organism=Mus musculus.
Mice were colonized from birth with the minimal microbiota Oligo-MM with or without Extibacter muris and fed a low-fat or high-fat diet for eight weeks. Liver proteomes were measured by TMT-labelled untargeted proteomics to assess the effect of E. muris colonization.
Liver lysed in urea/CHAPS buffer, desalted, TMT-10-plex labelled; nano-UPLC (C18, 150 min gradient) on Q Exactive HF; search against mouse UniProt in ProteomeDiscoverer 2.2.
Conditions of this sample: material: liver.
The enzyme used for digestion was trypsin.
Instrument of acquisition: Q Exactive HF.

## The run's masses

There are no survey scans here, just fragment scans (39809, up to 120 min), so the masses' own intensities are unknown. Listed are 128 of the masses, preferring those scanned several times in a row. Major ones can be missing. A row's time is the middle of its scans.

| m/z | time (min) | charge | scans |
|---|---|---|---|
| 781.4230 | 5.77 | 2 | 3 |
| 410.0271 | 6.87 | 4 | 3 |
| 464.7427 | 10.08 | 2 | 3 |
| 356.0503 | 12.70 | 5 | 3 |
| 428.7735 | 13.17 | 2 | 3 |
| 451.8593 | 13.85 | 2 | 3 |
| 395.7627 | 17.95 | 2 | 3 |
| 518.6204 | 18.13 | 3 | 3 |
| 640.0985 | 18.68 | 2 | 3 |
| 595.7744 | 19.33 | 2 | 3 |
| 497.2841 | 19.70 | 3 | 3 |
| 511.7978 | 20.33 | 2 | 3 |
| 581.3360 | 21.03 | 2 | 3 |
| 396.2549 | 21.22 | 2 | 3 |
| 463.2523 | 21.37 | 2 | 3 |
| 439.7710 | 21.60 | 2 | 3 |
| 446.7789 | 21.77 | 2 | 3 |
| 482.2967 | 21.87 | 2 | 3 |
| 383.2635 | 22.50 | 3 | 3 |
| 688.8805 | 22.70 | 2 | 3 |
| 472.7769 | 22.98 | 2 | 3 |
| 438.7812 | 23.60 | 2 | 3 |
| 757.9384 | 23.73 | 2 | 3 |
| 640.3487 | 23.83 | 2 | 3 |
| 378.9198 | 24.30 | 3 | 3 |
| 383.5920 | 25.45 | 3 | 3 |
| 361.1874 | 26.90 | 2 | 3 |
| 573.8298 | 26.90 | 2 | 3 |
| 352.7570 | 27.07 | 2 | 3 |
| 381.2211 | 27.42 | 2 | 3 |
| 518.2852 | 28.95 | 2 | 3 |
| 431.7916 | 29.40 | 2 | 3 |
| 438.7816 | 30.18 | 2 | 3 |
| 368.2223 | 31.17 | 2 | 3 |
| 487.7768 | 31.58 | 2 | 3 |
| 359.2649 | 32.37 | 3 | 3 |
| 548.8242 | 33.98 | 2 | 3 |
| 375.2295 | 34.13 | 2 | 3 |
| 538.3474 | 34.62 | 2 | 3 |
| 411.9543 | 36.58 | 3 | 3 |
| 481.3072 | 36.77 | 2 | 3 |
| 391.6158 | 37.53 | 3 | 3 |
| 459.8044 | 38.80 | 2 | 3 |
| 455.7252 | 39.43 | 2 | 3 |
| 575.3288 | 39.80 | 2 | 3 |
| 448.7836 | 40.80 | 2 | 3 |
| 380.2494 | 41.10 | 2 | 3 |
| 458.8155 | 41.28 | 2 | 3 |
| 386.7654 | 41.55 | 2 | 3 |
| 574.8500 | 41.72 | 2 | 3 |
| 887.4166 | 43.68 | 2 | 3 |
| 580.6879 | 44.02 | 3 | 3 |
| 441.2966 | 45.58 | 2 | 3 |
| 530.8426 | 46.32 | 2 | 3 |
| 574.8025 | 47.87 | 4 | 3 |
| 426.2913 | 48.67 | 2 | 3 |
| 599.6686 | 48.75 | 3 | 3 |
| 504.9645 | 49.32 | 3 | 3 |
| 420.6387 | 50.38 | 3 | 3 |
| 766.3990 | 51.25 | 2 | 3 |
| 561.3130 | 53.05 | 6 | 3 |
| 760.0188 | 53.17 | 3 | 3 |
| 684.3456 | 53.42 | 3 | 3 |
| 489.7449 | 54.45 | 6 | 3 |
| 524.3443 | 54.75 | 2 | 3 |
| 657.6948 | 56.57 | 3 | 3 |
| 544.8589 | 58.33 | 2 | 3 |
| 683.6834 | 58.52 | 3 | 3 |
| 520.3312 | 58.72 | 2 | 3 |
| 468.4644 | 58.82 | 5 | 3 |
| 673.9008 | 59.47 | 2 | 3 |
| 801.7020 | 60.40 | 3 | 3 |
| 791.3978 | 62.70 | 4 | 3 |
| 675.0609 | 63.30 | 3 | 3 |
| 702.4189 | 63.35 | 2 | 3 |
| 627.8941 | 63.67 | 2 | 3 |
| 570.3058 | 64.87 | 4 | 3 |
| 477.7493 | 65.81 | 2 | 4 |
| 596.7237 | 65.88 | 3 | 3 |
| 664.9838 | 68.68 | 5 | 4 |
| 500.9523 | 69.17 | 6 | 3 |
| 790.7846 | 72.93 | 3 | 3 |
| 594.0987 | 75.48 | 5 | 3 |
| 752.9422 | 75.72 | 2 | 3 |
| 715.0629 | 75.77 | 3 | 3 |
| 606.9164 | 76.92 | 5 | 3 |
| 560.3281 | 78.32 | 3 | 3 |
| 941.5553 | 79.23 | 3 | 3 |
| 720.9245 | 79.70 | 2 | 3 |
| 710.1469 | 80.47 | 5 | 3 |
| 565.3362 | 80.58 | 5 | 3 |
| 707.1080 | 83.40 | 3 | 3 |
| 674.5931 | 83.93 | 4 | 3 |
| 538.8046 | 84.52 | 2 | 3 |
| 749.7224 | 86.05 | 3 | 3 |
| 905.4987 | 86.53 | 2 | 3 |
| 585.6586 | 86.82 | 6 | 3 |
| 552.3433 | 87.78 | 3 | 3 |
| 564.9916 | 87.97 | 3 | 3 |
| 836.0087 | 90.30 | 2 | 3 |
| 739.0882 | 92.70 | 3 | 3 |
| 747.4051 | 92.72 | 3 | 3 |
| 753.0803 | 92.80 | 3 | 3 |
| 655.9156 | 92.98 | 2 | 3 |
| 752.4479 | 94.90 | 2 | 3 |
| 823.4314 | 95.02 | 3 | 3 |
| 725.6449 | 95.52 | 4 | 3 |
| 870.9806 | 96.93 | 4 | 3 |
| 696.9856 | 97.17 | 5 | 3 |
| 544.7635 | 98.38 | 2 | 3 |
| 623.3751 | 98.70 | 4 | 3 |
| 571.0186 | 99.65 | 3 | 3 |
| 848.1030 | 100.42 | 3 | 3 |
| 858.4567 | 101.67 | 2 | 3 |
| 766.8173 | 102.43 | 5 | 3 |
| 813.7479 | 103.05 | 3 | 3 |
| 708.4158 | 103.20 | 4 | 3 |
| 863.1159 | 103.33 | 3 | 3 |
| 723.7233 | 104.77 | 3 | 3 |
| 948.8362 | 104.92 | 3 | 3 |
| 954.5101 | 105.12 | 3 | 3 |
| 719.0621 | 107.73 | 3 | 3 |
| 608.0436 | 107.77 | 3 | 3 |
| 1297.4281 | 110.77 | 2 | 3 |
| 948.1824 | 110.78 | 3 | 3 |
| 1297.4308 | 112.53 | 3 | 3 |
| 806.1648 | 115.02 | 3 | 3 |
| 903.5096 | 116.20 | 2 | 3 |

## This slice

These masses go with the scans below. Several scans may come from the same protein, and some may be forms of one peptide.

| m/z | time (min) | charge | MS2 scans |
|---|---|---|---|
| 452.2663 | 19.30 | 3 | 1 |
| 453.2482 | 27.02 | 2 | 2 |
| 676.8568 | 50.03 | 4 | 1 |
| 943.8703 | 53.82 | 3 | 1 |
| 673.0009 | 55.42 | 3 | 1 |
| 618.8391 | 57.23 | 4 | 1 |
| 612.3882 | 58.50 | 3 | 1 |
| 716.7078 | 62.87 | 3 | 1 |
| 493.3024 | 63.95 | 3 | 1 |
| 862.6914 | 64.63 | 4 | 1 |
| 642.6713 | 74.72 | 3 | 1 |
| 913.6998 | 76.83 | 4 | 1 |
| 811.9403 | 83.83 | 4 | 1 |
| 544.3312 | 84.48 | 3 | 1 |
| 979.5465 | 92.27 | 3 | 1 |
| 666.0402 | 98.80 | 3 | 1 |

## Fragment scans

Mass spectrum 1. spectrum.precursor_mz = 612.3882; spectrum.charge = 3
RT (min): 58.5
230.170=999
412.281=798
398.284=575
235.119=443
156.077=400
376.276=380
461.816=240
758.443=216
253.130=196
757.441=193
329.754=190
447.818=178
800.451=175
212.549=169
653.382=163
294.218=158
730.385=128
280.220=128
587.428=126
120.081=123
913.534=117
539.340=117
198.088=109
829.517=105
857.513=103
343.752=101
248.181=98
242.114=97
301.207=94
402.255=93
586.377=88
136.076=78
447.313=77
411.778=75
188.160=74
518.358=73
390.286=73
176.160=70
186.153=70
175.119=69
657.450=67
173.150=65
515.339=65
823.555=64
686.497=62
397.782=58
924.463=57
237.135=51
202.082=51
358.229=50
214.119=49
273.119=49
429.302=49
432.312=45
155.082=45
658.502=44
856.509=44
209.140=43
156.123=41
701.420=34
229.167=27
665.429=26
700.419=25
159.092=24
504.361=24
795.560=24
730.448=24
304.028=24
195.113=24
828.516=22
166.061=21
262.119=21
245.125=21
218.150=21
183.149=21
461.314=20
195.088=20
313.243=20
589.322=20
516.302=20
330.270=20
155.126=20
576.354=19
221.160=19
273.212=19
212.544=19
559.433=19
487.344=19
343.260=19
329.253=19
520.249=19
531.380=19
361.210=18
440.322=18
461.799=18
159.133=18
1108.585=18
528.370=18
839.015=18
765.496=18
Best hit: [TMT6plex]-K[TMT6plex]VHVIFNYK[TMT6plex]
Confidence: 99%
Source protein: Calreticulin (Calr, P14211)
Ions assigned: 120.081 -> immonium F, 136.076 -> immonium Y, 230.170 -> intact tag, 294.218 -> b1++, 343.752 -> b2++, 376.276 -> y1, 412.281 -> b3++, 461.816 -> b4++, 518.358 -> b5++, 539.340 -> y2, 559.433 -> a1, 587.428 -> b1, 653.382 -> y3, 658.502 -> a2, 686.497 -> b2, 730.448 -> b8++, 795.560 -> a3, 800.451 -> y4, 823.555 -> b3, 913.534 -> y5

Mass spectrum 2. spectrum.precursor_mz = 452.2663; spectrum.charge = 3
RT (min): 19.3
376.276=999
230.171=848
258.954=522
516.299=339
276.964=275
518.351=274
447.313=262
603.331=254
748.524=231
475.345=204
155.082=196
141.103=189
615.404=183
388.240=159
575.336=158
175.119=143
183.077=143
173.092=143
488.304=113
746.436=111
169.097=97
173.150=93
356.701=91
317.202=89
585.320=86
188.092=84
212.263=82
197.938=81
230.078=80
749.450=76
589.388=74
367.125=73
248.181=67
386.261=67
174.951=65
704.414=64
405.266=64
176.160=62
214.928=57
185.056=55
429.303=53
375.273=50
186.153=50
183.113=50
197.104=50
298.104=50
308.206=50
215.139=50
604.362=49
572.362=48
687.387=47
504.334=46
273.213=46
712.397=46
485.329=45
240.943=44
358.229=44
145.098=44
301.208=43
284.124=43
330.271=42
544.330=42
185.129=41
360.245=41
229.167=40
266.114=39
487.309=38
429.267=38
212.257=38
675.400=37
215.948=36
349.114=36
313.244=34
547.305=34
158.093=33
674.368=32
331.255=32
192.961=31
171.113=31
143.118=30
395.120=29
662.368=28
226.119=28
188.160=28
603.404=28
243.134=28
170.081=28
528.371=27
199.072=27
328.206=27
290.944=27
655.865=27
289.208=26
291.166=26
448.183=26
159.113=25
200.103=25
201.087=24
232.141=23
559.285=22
Best hit: [TMT6plex]-SAQSHPAAK[TMT6plex]
Confidence: 99%
Source protein: Sorbin and SH3 domain-containing protein 2 (Sorbs2, Q3UTJ2)
Ions assigned: 230.171 -> intact tag, 289.208 -> a1, 308.206 -> y4++, 317.202 -> b1, 360.245 -> a2, 376.276 -> y1, 388.240 -> b2, 429.303 -> y2-H2O, 447.313 -> y2, 488.304 -> a3, 516.299 -> b3, 518.351 -> y3, 575.336 -> a4, 585.320 -> b4-H2O, 603.331 -> b4, 615.404 -> y4

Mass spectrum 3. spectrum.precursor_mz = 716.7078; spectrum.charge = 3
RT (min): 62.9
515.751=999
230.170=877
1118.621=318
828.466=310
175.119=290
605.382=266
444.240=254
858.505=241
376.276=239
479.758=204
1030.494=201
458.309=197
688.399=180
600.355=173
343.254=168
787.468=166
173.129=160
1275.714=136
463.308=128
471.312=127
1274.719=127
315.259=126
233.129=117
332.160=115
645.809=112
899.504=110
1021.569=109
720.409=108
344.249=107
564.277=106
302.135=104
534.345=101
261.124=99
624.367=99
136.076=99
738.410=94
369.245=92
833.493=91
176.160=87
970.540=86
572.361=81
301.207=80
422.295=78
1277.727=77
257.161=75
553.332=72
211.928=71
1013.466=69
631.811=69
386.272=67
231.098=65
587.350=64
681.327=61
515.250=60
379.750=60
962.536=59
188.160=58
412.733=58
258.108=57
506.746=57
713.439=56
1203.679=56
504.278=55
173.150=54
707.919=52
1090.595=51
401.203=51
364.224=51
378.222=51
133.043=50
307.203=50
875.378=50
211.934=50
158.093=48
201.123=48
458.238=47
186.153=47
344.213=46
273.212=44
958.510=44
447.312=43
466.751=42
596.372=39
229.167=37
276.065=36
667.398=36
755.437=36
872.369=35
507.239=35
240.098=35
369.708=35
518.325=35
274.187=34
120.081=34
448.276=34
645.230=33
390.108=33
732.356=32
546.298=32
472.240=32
Best hit: [TMT6plex]-RPSANC[Carbamidomethyl]DPYAVTEAIVR
Confidence: 99%
Source protein: Glutamine synthetase (Glul, P15105)
Ions assigned: 133.043 -> immonium C(cam), 136.076 -> immonium Y, 158.093 -> y1-NH3, 175.119 -> y1, 230.170 -> intact tag, 257.161 -> y2-NH3, 274.187 -> y2, 302.135 -> TEA internal, 332.160 -> PYA internal, 369.708 -> b5-NH3++, 378.222 -> b5++, 386.272 -> b1, 390.108 -> NC[Carbamidomethyl]D internal, 401.203 -> AVTE internal, 458.238 -> b6++, 458.309 -> y4, 506.746 -> b7-H2O++, 507.239 -> b7-NH3++, 515.751 -> b7++, 553.332 -> b3-NH3, 564.277 -> b8++, 587.350 -> y5, 624.367 -> b4-NH3, 645.230 -> PSANC[Carbamidomethyl]D internal, 645.809 -> b9++, 681.327 -> b10++, 688.399 -> y6, 738.410 -> b5-NH3, 755.437 -> b5, 787.468 -> y7, 858.505 -> y8, 1013.466 -> b7-NH3, 1021.569 -> y9, 1030.494 -> b7, 1118.621 -> y10

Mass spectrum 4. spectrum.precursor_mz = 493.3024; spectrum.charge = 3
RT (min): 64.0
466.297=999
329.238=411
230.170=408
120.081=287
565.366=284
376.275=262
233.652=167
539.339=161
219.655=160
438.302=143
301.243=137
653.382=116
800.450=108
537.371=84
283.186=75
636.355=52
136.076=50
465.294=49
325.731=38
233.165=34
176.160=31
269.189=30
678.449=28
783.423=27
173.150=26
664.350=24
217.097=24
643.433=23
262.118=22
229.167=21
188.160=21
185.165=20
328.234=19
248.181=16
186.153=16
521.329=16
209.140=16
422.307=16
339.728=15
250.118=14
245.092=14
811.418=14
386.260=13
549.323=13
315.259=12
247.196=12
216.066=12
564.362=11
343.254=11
Compared with scan 1, this peptide measures about 357.26 Da lighter. Recurring here: scan 1's y1, y2, y3 and y4. Shifted by that mass, divided by the ion's charge: that scan's b2 to 329.238 (b1 here), b3 to 466.297 (b2 here), b3++ to 233.652 (b2++ here), b4++ to 283.186 (b3++ here), b5++ to 339.728 (b4++ here).
Best hit: [TMT6plex]-VHVIFNYK[TMT6plex]
Confidence: 99%
Source protein: Calreticulin (Calr, P14211)
Ions assigned: 120.081 -> immonium F, 136.076 -> immonium Y, 230.170 -> intact tag, 233.652 -> b2++, 262.118 -> FN internal, 283.186 -> b3++, 301.243 -> a1, 329.238 -> b1, 339.728 -> b4++, 376.275 -> y1, 438.302 -> a2, 466.297 -> b2, 521.329 -> y2-H2O, 537.371 -> a3, 539.339 -> y2, 565.366 -> b3, 636.355 -> y3-NH3, 653.382 -> y3, 678.449 -> b4, 783.423 -> y4-NH3, 800.450 -> y4

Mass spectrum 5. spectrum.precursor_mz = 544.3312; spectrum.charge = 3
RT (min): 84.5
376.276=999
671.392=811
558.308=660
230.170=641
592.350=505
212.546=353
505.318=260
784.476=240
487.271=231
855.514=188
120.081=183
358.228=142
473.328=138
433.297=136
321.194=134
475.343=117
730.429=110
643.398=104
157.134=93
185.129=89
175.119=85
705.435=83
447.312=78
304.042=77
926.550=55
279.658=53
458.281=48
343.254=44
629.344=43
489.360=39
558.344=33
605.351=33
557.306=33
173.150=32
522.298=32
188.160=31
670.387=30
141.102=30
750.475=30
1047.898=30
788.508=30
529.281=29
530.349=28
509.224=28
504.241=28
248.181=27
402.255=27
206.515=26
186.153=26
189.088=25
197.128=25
Best hit: [TMT6plex]-QEALLAAISEK[TMT6plex]
Confidence: 99%
Source protein: ELKS/Rab6-interacting/CAST family member 1 (Erc1, Q99MI1) (or a close relative)
Ions assigned: 157.134 -> AL-CO internal, 185.129 -> AL internal, 230.170 -> intact tag, 358.228 -> b1, 376.276 -> y1, 487.271 -> b2, 505.318 -> y2, 558.308 -> b3, 592.350 -> y3, 643.398 -> a4, 671.392 -> b4, 705.435 -> y4, 784.476 -> b5, 855.514 -> b6, 926.550 -> b7

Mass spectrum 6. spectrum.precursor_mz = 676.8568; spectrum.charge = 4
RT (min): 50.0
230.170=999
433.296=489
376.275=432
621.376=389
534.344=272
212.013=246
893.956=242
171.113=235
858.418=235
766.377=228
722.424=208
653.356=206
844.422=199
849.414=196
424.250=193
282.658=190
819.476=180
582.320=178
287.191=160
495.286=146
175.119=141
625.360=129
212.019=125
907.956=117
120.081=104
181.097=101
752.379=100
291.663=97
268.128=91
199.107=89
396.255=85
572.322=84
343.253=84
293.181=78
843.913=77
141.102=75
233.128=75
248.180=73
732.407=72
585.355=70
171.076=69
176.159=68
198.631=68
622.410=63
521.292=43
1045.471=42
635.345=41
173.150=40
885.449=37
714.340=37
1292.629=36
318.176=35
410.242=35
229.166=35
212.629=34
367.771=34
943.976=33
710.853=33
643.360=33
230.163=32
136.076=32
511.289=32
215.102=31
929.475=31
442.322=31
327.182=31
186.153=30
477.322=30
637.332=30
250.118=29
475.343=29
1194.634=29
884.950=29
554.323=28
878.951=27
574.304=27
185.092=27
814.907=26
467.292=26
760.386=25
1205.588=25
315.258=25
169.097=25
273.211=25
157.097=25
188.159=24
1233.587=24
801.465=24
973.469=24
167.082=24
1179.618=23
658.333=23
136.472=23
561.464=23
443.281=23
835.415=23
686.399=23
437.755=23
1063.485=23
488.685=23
Best hit: [TMT6plex]-GHASAPYFGREEPSVAPTSTGK[TMT6plex]
Confidence: 99%
Source protein: NADH dehydrogenase [ubiquinone] 1 alpha subcomplex assembly factor 2 (Ndufaf2, Q59J78)
Ions assigned: 120.081 -> immonium F, 136.076 -> immonium Y, 141.102 -> AP-CO internal, 157.097 -> PS-CO internal, 167.082 -> PS-H2O internal, 169.097 -> AP internal, 171.113 -> VA internal, 181.097 -> PT-H2O internal, 185.092 -> PS internal, 199.107 -> PT internal, 212.629 -> b2++, 230.170 -> intact tag, 282.658 -> b4-H2O++, 287.191 -> b1, 291.663 -> b4++, 318.176 -> b5-H2O++, 327.182 -> b5++, 376.275 -> y1, 396.255 -> a2, 410.242 -> y6++, 424.250 -> b2, 433.296 -> y2, 467.292 -> a3, 495.286 -> b3, 534.344 -> y3, 554.323 -> a4, 582.320 -> b4, 621.376 -> y4, 625.360 -> a5, 635.345 -> b5-H2O, 637.332 -> b10++, 653.356 -> b5, 722.424 -> y5, 766.377 -> b12++, 801.465 -> y6-H2O, 814.907 -> b13++, 819.476 -> y6, 849.414 -> b14-H2O++, 858.418 -> b14++, 907.956 -> b15++

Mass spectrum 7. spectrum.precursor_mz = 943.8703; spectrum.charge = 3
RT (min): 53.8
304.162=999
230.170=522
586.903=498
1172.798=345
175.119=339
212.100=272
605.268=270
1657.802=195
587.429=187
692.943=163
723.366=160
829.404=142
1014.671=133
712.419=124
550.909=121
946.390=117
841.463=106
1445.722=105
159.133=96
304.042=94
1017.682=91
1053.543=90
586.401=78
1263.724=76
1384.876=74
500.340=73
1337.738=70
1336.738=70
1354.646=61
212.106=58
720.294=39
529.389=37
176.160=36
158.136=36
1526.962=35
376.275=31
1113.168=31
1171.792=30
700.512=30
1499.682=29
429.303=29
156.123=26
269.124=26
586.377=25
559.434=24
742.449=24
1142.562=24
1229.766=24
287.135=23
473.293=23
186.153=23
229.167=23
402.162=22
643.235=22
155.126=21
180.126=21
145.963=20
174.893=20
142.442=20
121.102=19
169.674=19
Best hit: [TMT6plex]-K[TMT6plex]IK[TMT6plex]DPDAAK[TMT6plex]PEDWDER
Confidence: 99%
Source protein: Calreticulin (Calr, P14211)
Ions assigned: 175.119 -> y1, 230.170 -> intact tag, 287.135 -> y2-NH3, 304.162 -> y2, 402.162 -> y3-NH3, 429.303 -> AK[TMT6plex] internal, 473.293 -> K[TMT6plex]D internal, 500.340 -> AAK[TMT6plex] internal, 529.389 -> b3++, 559.434 -> a1, 586.377 -> IK[TMT6plex]D internal, 586.903 -> b4++, 587.429 -> b1, 605.268 -> y4, 643.235 -> PEDWD internal, 692.943 -> b6++, 700.512 -> b2, 712.419 -> PDAAK[TMT6plex] internal, 720.294 -> y5, 723.366 -> y10++, 829.404 -> y12++, 946.390 -> y7, 1113.168 -> b12++, 1172.798 -> b4, 1263.724 -> b14++, 1384.876 -> b6, 1445.722 -> y10, 1526.962 -> b8, 1657.802 -> y12

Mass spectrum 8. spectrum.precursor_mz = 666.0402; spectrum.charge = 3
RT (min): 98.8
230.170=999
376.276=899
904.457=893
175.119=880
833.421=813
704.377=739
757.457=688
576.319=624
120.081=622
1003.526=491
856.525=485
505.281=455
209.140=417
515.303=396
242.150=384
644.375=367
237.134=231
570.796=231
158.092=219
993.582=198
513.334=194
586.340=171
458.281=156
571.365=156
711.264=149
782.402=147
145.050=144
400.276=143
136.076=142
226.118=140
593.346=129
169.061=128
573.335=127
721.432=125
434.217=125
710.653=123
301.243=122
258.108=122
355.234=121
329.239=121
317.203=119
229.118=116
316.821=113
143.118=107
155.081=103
Best hit: [TMT6plex]-SSTAQEAVHVIAGLLDR
Confidence: 99%
Source protein: Secernin-2 (Scrn2, Q8VCA8)
Ions assigned: 158.092 -> y1-NH3, 175.119 -> y1, 209.140 -> VH-CO internal, 229.118 -> LD internal, 230.170 -> intact tag, 237.134 -> VH internal, 242.150 -> IAG internal, 258.108 -> QE internal, 317.203 -> b1, 355.234 -> IAGL internal, 505.281 -> b3, 570.796 -> b9++, 573.335 -> y5, 576.319 -> b4, 644.375 -> y6, 704.377 -> b5, 757.457 -> y7, 833.421 -> b6, 856.525 -> y8, 904.457 -> b7, 993.582 -> y9, 1003.526 -> b8

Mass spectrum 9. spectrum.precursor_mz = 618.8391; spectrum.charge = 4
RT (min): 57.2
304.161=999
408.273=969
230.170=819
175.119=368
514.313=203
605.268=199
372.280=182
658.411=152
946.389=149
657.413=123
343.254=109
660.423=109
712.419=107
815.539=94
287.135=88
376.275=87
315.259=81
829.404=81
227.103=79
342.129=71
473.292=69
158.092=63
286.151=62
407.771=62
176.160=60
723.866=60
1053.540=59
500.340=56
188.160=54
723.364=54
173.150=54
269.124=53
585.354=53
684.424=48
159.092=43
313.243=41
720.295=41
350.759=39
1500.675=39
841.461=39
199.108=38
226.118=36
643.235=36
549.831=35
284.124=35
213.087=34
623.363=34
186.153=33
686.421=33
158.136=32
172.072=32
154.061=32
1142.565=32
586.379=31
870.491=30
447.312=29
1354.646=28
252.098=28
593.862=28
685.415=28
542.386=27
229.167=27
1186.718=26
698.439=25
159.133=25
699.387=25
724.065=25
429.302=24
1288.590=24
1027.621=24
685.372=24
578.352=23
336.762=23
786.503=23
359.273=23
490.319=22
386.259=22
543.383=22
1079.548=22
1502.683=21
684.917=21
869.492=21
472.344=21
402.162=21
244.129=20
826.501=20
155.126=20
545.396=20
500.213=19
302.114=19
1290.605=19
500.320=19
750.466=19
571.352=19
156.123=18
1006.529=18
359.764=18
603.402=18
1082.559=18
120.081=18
Against scan 7, the neutral mass is about 357.26 Da lighter. Shared peaks include scan 7's y1, y2, y4, y5, y7, y10++ and y12++. Shifted by that mass, divided by the ion's charge: that scan's b2 to 343.254 (b1 here), b3++ to 350.759 (b2++ here), b4 to 815.539 (b3 here), b4++ to 408.273 (b3++ here), b6 to 1027.621 (b5 here).
Best hit: [TMT6plex]-IK[TMT6plex]DPDAAK[TMT6plex]PEDWDER
Confidence: 99%
Source protein: Calreticulin (Calr, P14211)
Ions assigned: 158.092 -> y1-NH3, 159.092 -> immonium W, 175.119 -> y1, 199.108 -> PE-CO internal, 213.087 -> DP internal, 227.103 -> PE internal, 230.170 -> intact tag, 284.124 -> PDA internal, 286.151 -> y2-H2O, 287.135 -> y2-NH3, 302.114 -> DW internal, 304.161 -> y2, 315.259 -> a1, 342.129 -> PED internal, 343.254 -> b1, 350.759 -> b2++, 402.162 -> y3-NH3, 408.273 -> b3++, 429.302 -> AK[TMT6plex] internal, 473.292 -> K[TMT6plex]D internal, 500.340 -> AAK[TMT6plex] internal, 514.313 -> b5++, 549.831 -> b6++, 585.354 -> b7++, 605.268 -> y4, 623.363 -> b11+++, 643.235 -> PEDWD internal, 685.372 -> K[TMT6plex]DPD internal, 699.387 -> K[TMT6plex]PED internal, 712.419 -> PDAAK[TMT6plex] internal, 720.295 -> y5, 723.364 -> y10++, 723.866 -> y10++ iso1, 815.539 -> b3, 829.404 -> y12++, 946.389 -> y7, 1027.621 -> b5

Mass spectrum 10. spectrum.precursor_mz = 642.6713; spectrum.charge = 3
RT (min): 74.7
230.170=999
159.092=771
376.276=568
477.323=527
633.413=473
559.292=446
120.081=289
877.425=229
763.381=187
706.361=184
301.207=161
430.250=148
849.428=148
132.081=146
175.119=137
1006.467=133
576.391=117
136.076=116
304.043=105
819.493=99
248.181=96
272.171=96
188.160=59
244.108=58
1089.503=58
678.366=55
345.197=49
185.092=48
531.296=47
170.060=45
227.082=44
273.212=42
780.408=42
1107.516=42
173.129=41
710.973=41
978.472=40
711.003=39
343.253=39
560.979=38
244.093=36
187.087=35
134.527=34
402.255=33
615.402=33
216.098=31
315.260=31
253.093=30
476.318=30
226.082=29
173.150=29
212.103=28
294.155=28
Best hit: [TMT6plex]-AEEFGNETWGVTK[TMT6plex]
Confidence: 99%
Source protein: Calreticulin (Calr, P14211)
Ions assigned: 120.081 -> immonium F, 159.092 -> immonium W, 216.098 -> NE-CO internal, 226.082 -> NE-H2O internal, 230.170 -> intact tag, 244.093 -> NE internal, 244.108 -> WG internal, 273.212 -> a1, 301.207 -> b1, 376.276 -> y1, 402.255 -> a2, 430.250 -> b2, 477.323 -> y2, 531.296 -> a3, 559.292 -> b3, 576.391 -> y3, 615.402 -> y4-H2O, 633.413 -> y4, 678.366 -> a4, 706.361 -> b4, 763.381 -> b5, 819.493 -> y5, 849.428 -> a6, 877.425 -> b6, 978.472 -> a7, 1006.467 -> b7, 1089.503 -> b8-H2O, 1107.516 -> b8

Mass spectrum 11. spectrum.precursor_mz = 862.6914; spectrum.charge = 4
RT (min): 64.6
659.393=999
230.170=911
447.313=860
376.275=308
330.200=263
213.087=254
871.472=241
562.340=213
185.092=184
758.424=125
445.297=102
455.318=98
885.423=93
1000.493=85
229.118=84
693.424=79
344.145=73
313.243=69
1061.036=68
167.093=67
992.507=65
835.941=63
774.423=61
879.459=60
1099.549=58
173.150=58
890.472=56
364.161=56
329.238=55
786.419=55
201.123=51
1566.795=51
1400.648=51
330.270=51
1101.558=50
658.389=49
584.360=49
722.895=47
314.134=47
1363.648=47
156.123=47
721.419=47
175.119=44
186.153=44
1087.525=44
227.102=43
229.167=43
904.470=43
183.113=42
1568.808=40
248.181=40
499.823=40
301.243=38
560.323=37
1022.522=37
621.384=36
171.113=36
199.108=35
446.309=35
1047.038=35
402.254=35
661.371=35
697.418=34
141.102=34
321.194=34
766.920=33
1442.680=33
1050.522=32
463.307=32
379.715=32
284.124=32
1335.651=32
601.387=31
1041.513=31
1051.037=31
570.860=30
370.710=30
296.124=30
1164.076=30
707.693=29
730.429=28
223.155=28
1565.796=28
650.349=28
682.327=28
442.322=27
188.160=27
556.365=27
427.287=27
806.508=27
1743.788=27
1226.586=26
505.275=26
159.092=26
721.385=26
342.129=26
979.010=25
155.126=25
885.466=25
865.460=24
Best hit: IDDPTDSK[TMT6plex]PEDWDK[TMT6plex]PEHIPDPDAK[TMT6plex]
Confidence: 99%
Source protein: Calreticulin (Calr, P14211)
Ions assigned: 159.092 -> immonium W, 171.113 -> PT-CO internal, 185.092 -> DP-CO internal, 199.108 -> PT internal, 201.123 -> a2, 213.087 -> DP internal, 227.102 -> PE internal, 229.118 -> b2, 230.170 -> intact tag, 284.124 -> PDA internal, 296.124 -> DPT-H2O internal, 314.134 -> DPT internal, 321.194 -> y4-H2O++, 330.200 -> y4++, 342.129 -> PED internal, 344.145 -> b3, 364.161 -> PEH internal, 376.275 -> y1, 427.287 -> SK[TMT6plex]-H2O internal, 445.297 -> SK[TMT6plex] internal, 447.313 -> y2, 455.318 -> K[TMT6plex]P internal, 560.323 -> DSK[TMT6plex] internal, 562.340 -> y3, 584.360 -> K[TMT6plex]PE internal, 659.393 -> y4, 661.371 -> TDSK[TMT6plex] internal, 721.419 -> K[TMT6plex]PEH internal, 758.424 -> PTDSK[TMT6plex] internal, 774.423 -> y5, 871.472 -> y6, 1000.493 -> PEDWDK[TMT6plex] internal, 1051.037 -> b14++, 1099.549 -> b15++, 1101.558 -> b8, 1164.076 -> b16++, 1442.680 -> b11, 1743.788 -> b13

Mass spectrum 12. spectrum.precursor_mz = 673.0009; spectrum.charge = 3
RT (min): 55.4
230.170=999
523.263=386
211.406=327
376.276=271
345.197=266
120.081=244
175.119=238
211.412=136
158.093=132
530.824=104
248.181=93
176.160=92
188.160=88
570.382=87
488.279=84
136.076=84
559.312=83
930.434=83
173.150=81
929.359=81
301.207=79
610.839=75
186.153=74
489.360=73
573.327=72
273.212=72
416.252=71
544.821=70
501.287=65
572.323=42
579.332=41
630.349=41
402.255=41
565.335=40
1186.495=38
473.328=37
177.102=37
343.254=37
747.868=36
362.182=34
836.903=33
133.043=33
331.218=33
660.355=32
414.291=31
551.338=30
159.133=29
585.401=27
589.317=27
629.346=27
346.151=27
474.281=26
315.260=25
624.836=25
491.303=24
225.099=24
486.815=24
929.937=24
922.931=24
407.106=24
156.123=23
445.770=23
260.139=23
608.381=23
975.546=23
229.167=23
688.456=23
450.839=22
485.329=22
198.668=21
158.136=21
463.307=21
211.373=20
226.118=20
Best hit: [TMT6plex]-DK[TMT6plex]ESGIC[Carbamidomethyl]MDSGGFR
Confidence: 99%
Source protein: Secernin-2 (Scrn2, Q8VCA8)
Ions assigned: 120.081 -> immonium F, 133.043 -> immonium C(cam), 158.093 -> y1-NH3, 175.119 -> y1, 230.170 -> intact tag, 345.197 -> b1, 362.182 -> y3-NH3, 407.106 -> C[Carbamidomethyl]MD internal, 416.252 -> b3++, 488.279 -> b5++, 523.263 -> y5, 544.821 -> b6++, 624.836 -> b7++, 747.868 -> b9++, 836.903 -> y13++, 929.359 -> y8, 975.546 -> b5, 1186.495 -> y11

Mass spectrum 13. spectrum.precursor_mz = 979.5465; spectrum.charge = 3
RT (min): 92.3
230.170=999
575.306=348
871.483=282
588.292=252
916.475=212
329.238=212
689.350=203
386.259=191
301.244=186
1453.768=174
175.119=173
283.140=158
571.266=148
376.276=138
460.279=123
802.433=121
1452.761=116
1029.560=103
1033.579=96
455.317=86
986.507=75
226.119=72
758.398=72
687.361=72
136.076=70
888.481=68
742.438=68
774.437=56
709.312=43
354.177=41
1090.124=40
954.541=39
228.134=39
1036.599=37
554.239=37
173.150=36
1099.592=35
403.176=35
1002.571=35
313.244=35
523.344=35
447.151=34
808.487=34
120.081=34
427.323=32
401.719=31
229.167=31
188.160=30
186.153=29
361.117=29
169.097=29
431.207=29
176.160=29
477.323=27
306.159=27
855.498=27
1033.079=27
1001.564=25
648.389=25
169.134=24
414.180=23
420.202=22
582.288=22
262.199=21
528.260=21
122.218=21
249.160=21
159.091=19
Best hit: [TMT6plex]-VMDNLNLPK[TMT6plex]PQQIDIAVPANMR at M+1
Confidence: 85%
Not ruled out: something unlisted (prob. 15%)
Source protein: Persulfide dioxygenase ETHE1, mitochondrial (Ethe1, Q9DCM0)
Ions assigned: 169.097 -> PA internal, 175.119 -> y1, 226.119 -> PQ internal, 228.134 -> NL internal, 230.170 -> intact tag, 283.140 -> PAN internal, 301.244 -> a1, 306.159 -> y2, 329.238 -> b1, 354.177 -> PQQ internal, 361.117 -> MDN internal, 403.176 -> y3-NH3, 414.180 -> PANM internal, 420.202 -> y3, 427.323 -> PK[TMT6plex]-CO internal, 455.317 -> PK[TMT6plex] internal, 460.279 -> b2, 571.266 -> y5-NH3, 575.306 -> b3, 582.288 -> PQQID internal, 588.292 -> y5, 687.361 -> y6, 689.350 -> b4, 742.438 -> b9++, 758.398 -> y7, 774.437 -> a5, 802.433 -> b5, 808.487 -> PK[TMT6plex]PQQ internal, 871.483 -> y8, 888.481 -> a6, 916.475 -> b6, 986.507 -> y9, 1001.564 -> a7, 1002.571 -> a7 iso1, 1029.560 -> b7, 1033.079 -> b14++, 1033.579 -> b14++ iso1, 1099.592 -> y10, 1452.761 -> y13, 1453.768 -> y13 iso1

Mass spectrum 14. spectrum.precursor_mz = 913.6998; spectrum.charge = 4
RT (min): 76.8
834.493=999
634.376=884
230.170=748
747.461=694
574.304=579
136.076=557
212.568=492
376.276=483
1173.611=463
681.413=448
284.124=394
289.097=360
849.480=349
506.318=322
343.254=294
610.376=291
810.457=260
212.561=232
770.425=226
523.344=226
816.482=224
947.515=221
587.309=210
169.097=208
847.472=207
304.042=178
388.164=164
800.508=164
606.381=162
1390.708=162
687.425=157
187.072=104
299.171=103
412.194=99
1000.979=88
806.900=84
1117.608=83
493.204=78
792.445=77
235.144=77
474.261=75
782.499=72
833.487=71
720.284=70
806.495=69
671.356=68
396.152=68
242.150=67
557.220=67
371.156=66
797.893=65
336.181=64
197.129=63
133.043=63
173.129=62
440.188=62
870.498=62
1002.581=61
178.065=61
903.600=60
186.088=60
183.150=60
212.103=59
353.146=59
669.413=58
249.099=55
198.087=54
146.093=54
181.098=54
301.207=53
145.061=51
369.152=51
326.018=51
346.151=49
Best hit: [TMT6plex]-LYQLSPADSGEYVC[Carbamidomethyl]QVAGSSHPEHEASFK[TMT6plex]
Confidence: 99%
Source protein: Basement membrane-specific heparan sulfate proteoglycan core protein (Hspg2, Q05793)
Ions assigned: 133.043 -> immonium C(cam), 136.076 -> immonium Y, 145.061 -> SG internal, 169.097 -> PA internal, 187.072 -> AD internal, 230.170 -> intact tag, 242.150 -> QL internal, 284.124 -> PAD internal, 289.097 -> C[Carbamidomethyl]Q internal, 299.171 -> QVA internal, 343.254 -> b1, 369.152 -> GSSH internal, 371.156 -> SPAD internal, 376.276 -> y1, 388.164 -> VC[Carbamidomethyl]Q internal, 396.152 -> EHE internal, 474.261 -> y6++, 493.204 -> PEHE internal, 506.318 -> b2, 523.344 -> y2, 557.220 -> PADSGE internal, 587.309 -> y8++, 606.381 -> a3, 610.376 -> y3, 634.376 -> b3, 681.413 -> y4, 747.461 -> b4, 792.445 -> y5-H2O, 797.893 -> y13-H2O++, 806.495 -> a5, 806.900 -> y13++, 810.457 -> y5, 816.482 -> b5-H2O, 834.493 -> b5, 947.515 -> y6, 1002.581 -> b7, 1117.608 -> b8, 1173.611 -> y8, 1390.708 -> b11

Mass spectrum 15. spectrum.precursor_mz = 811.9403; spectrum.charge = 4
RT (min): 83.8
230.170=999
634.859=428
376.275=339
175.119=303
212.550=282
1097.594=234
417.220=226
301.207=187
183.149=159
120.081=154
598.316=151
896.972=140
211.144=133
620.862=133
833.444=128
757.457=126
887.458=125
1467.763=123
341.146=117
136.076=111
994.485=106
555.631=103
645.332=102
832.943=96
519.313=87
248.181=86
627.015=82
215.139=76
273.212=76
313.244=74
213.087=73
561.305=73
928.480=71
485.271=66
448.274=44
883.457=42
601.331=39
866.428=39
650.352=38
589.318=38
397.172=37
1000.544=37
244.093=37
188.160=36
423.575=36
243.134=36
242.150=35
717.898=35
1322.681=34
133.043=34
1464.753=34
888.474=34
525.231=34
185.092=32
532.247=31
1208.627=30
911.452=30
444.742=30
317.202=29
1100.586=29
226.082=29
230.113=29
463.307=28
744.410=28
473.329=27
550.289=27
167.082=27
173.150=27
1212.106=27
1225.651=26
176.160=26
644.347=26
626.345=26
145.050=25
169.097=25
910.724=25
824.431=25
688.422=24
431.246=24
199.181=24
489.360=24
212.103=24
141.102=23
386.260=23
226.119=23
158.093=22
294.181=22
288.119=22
Best hit: [TMT6plex]-SNQTNHK[TMT6plex]PSPDQIIQPLLELDQNR at M+1
Confidence: 90%
Not ruled out: [TMT6plex]-SNQTNHK[TMT6plex]PSPDQ[Deamidated]IIQPLLELDQNR (prob. 10%)
The extra dalton could be deamidation or an isotope peak.
Source protein: ELKS/Rab6-interacting/CAST family member 1 (Erc1, Q99MI1)
Ions assigned (top candidate): 158.093 -> y1-NH3, 175.119 -> y1, 230.170 -> intact tag, 317.202 -> b1, 341.146 -> PDQ internal, 397.172 -> PSPD internal, 417.220 -> y3, 423.575 -> b7+++, 431.246 -> b2, 525.231 -> PSPDQ internal, 532.247 -> y4, 555.631 -> b11+++, 598.316 -> b12+++, 626.345 -> b7-NH3++, 634.859 -> b7++, 645.332 -> y5, 717.898 -> b9-H2O++, 824.431 -> b11-NH3++, 832.943 -> b11++, 833.444 -> b11++ iso1, 883.457 -> a6, 887.458 -> y7, 896.972 -> b12++, 911.452 -> b6, 1000.544 -> y8, 1097.594 -> y9, 1208.627 -> y10-NH3, 1225.651 -> y10

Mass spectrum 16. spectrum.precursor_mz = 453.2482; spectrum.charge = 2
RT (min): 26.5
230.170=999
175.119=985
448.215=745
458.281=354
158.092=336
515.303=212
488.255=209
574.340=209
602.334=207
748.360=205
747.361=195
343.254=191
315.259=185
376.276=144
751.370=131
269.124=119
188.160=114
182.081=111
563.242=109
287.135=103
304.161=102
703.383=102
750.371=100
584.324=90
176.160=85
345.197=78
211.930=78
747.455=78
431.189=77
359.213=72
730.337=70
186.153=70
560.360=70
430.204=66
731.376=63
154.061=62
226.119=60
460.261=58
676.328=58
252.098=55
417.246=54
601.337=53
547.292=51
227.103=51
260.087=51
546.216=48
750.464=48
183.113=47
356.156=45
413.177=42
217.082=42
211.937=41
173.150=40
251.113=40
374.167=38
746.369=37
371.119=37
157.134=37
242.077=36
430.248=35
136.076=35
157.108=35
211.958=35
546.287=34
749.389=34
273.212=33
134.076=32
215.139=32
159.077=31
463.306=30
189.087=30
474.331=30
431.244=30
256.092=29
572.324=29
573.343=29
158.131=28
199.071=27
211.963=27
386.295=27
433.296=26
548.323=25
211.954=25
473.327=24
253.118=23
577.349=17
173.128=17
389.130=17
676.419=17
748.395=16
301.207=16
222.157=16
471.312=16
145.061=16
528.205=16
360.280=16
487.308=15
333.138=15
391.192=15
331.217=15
Best hit: unidentified

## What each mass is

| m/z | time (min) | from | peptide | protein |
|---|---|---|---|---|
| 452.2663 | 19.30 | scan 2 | [TMT6plex]-SAQSHPAAK[TMT6plex] | Sorbs2 |
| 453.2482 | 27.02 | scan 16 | no label | - |
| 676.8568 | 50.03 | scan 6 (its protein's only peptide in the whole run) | [TMT6plex]-GHASAPYFGREEPSVAPTSTGK[TMT6plex] | Ndufaf2 (rests on one peptide) |
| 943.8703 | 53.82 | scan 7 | [TMT6plex]-K[TMT6plex]IK[TMT6plex]DPDAAK[TMT6plex]PEDWDER | Calr |
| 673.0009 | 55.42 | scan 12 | [TMT6plex]-DK[TMT6plex]ESGIC[Carbamidomethyl]MDSGGFR | Scrn2 |
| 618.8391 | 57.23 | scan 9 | [TMT6plex]-IK[TMT6plex]DPDAAK[TMT6plex]PEDWDER | Calr |
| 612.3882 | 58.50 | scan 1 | [TMT6plex]-K[TMT6plex]VHVIFNYK[TMT6plex] | Calr |
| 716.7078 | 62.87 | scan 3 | [TMT6plex]-RPSANC[Carbamidomethyl]DPYAVTEAIVR | Glul |
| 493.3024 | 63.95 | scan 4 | [TMT6plex]-VHVIFNYK[TMT6plex] | Calr |
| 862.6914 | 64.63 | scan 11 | IDDPTDSK[TMT6plex]PEDWDK[TMT6plex]PEHIPDPDAK[TMT6plex] | Calr |
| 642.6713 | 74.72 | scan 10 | [TMT6plex]-AEEFGNETWGVTK[TMT6plex] | Calr |
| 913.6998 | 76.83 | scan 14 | [TMT6plex]-LYQLSPADSGEYVC[Carbamidomethyl]QVAGSSHPEHEASFK[TMT6plex] | Hspg2 |
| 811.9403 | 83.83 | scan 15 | [TMT6plex]-SNQTNHK[TMT6plex]PSPDQIIQPLLELDQNR at M+1 | Erc1 |
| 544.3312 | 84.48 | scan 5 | [TMT6plex]-QEALLAAISEK[TMT6plex] | Erc1 (or a close relative) |
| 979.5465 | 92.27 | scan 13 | [TMT6plex]-VMDNLNLPK[TMT6plex]PQQIDIAVPANMR at M+1 | Ethe1 |
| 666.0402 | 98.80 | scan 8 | [TMT6plex]-SSTAQEAVHVIAGLLDR | Scrn2 |

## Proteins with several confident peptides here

- Scans 1, 4, 7, 9, 10 and 11: 6 peptides of Calreticulin (Calr, P14211). These scans cover residues 143-151, 207-222, 225-248 and 339-351 of its 416 residues.
- Scans 5 and 15: 2 peptides of ELKS/Rab6-interacting/CAST family member 1 (Erc1, Q99MI1). These scans cover residues 932-942 and 1001-1024 of its 1120 residues. 1 of the peptides could also come from a close relative.
- Scans 8 and 12: 2 peptides of Secernin-2 (Scrn2, Q8VCA8). These scans cover residues 125-141 and 271-284 of its 425 residues.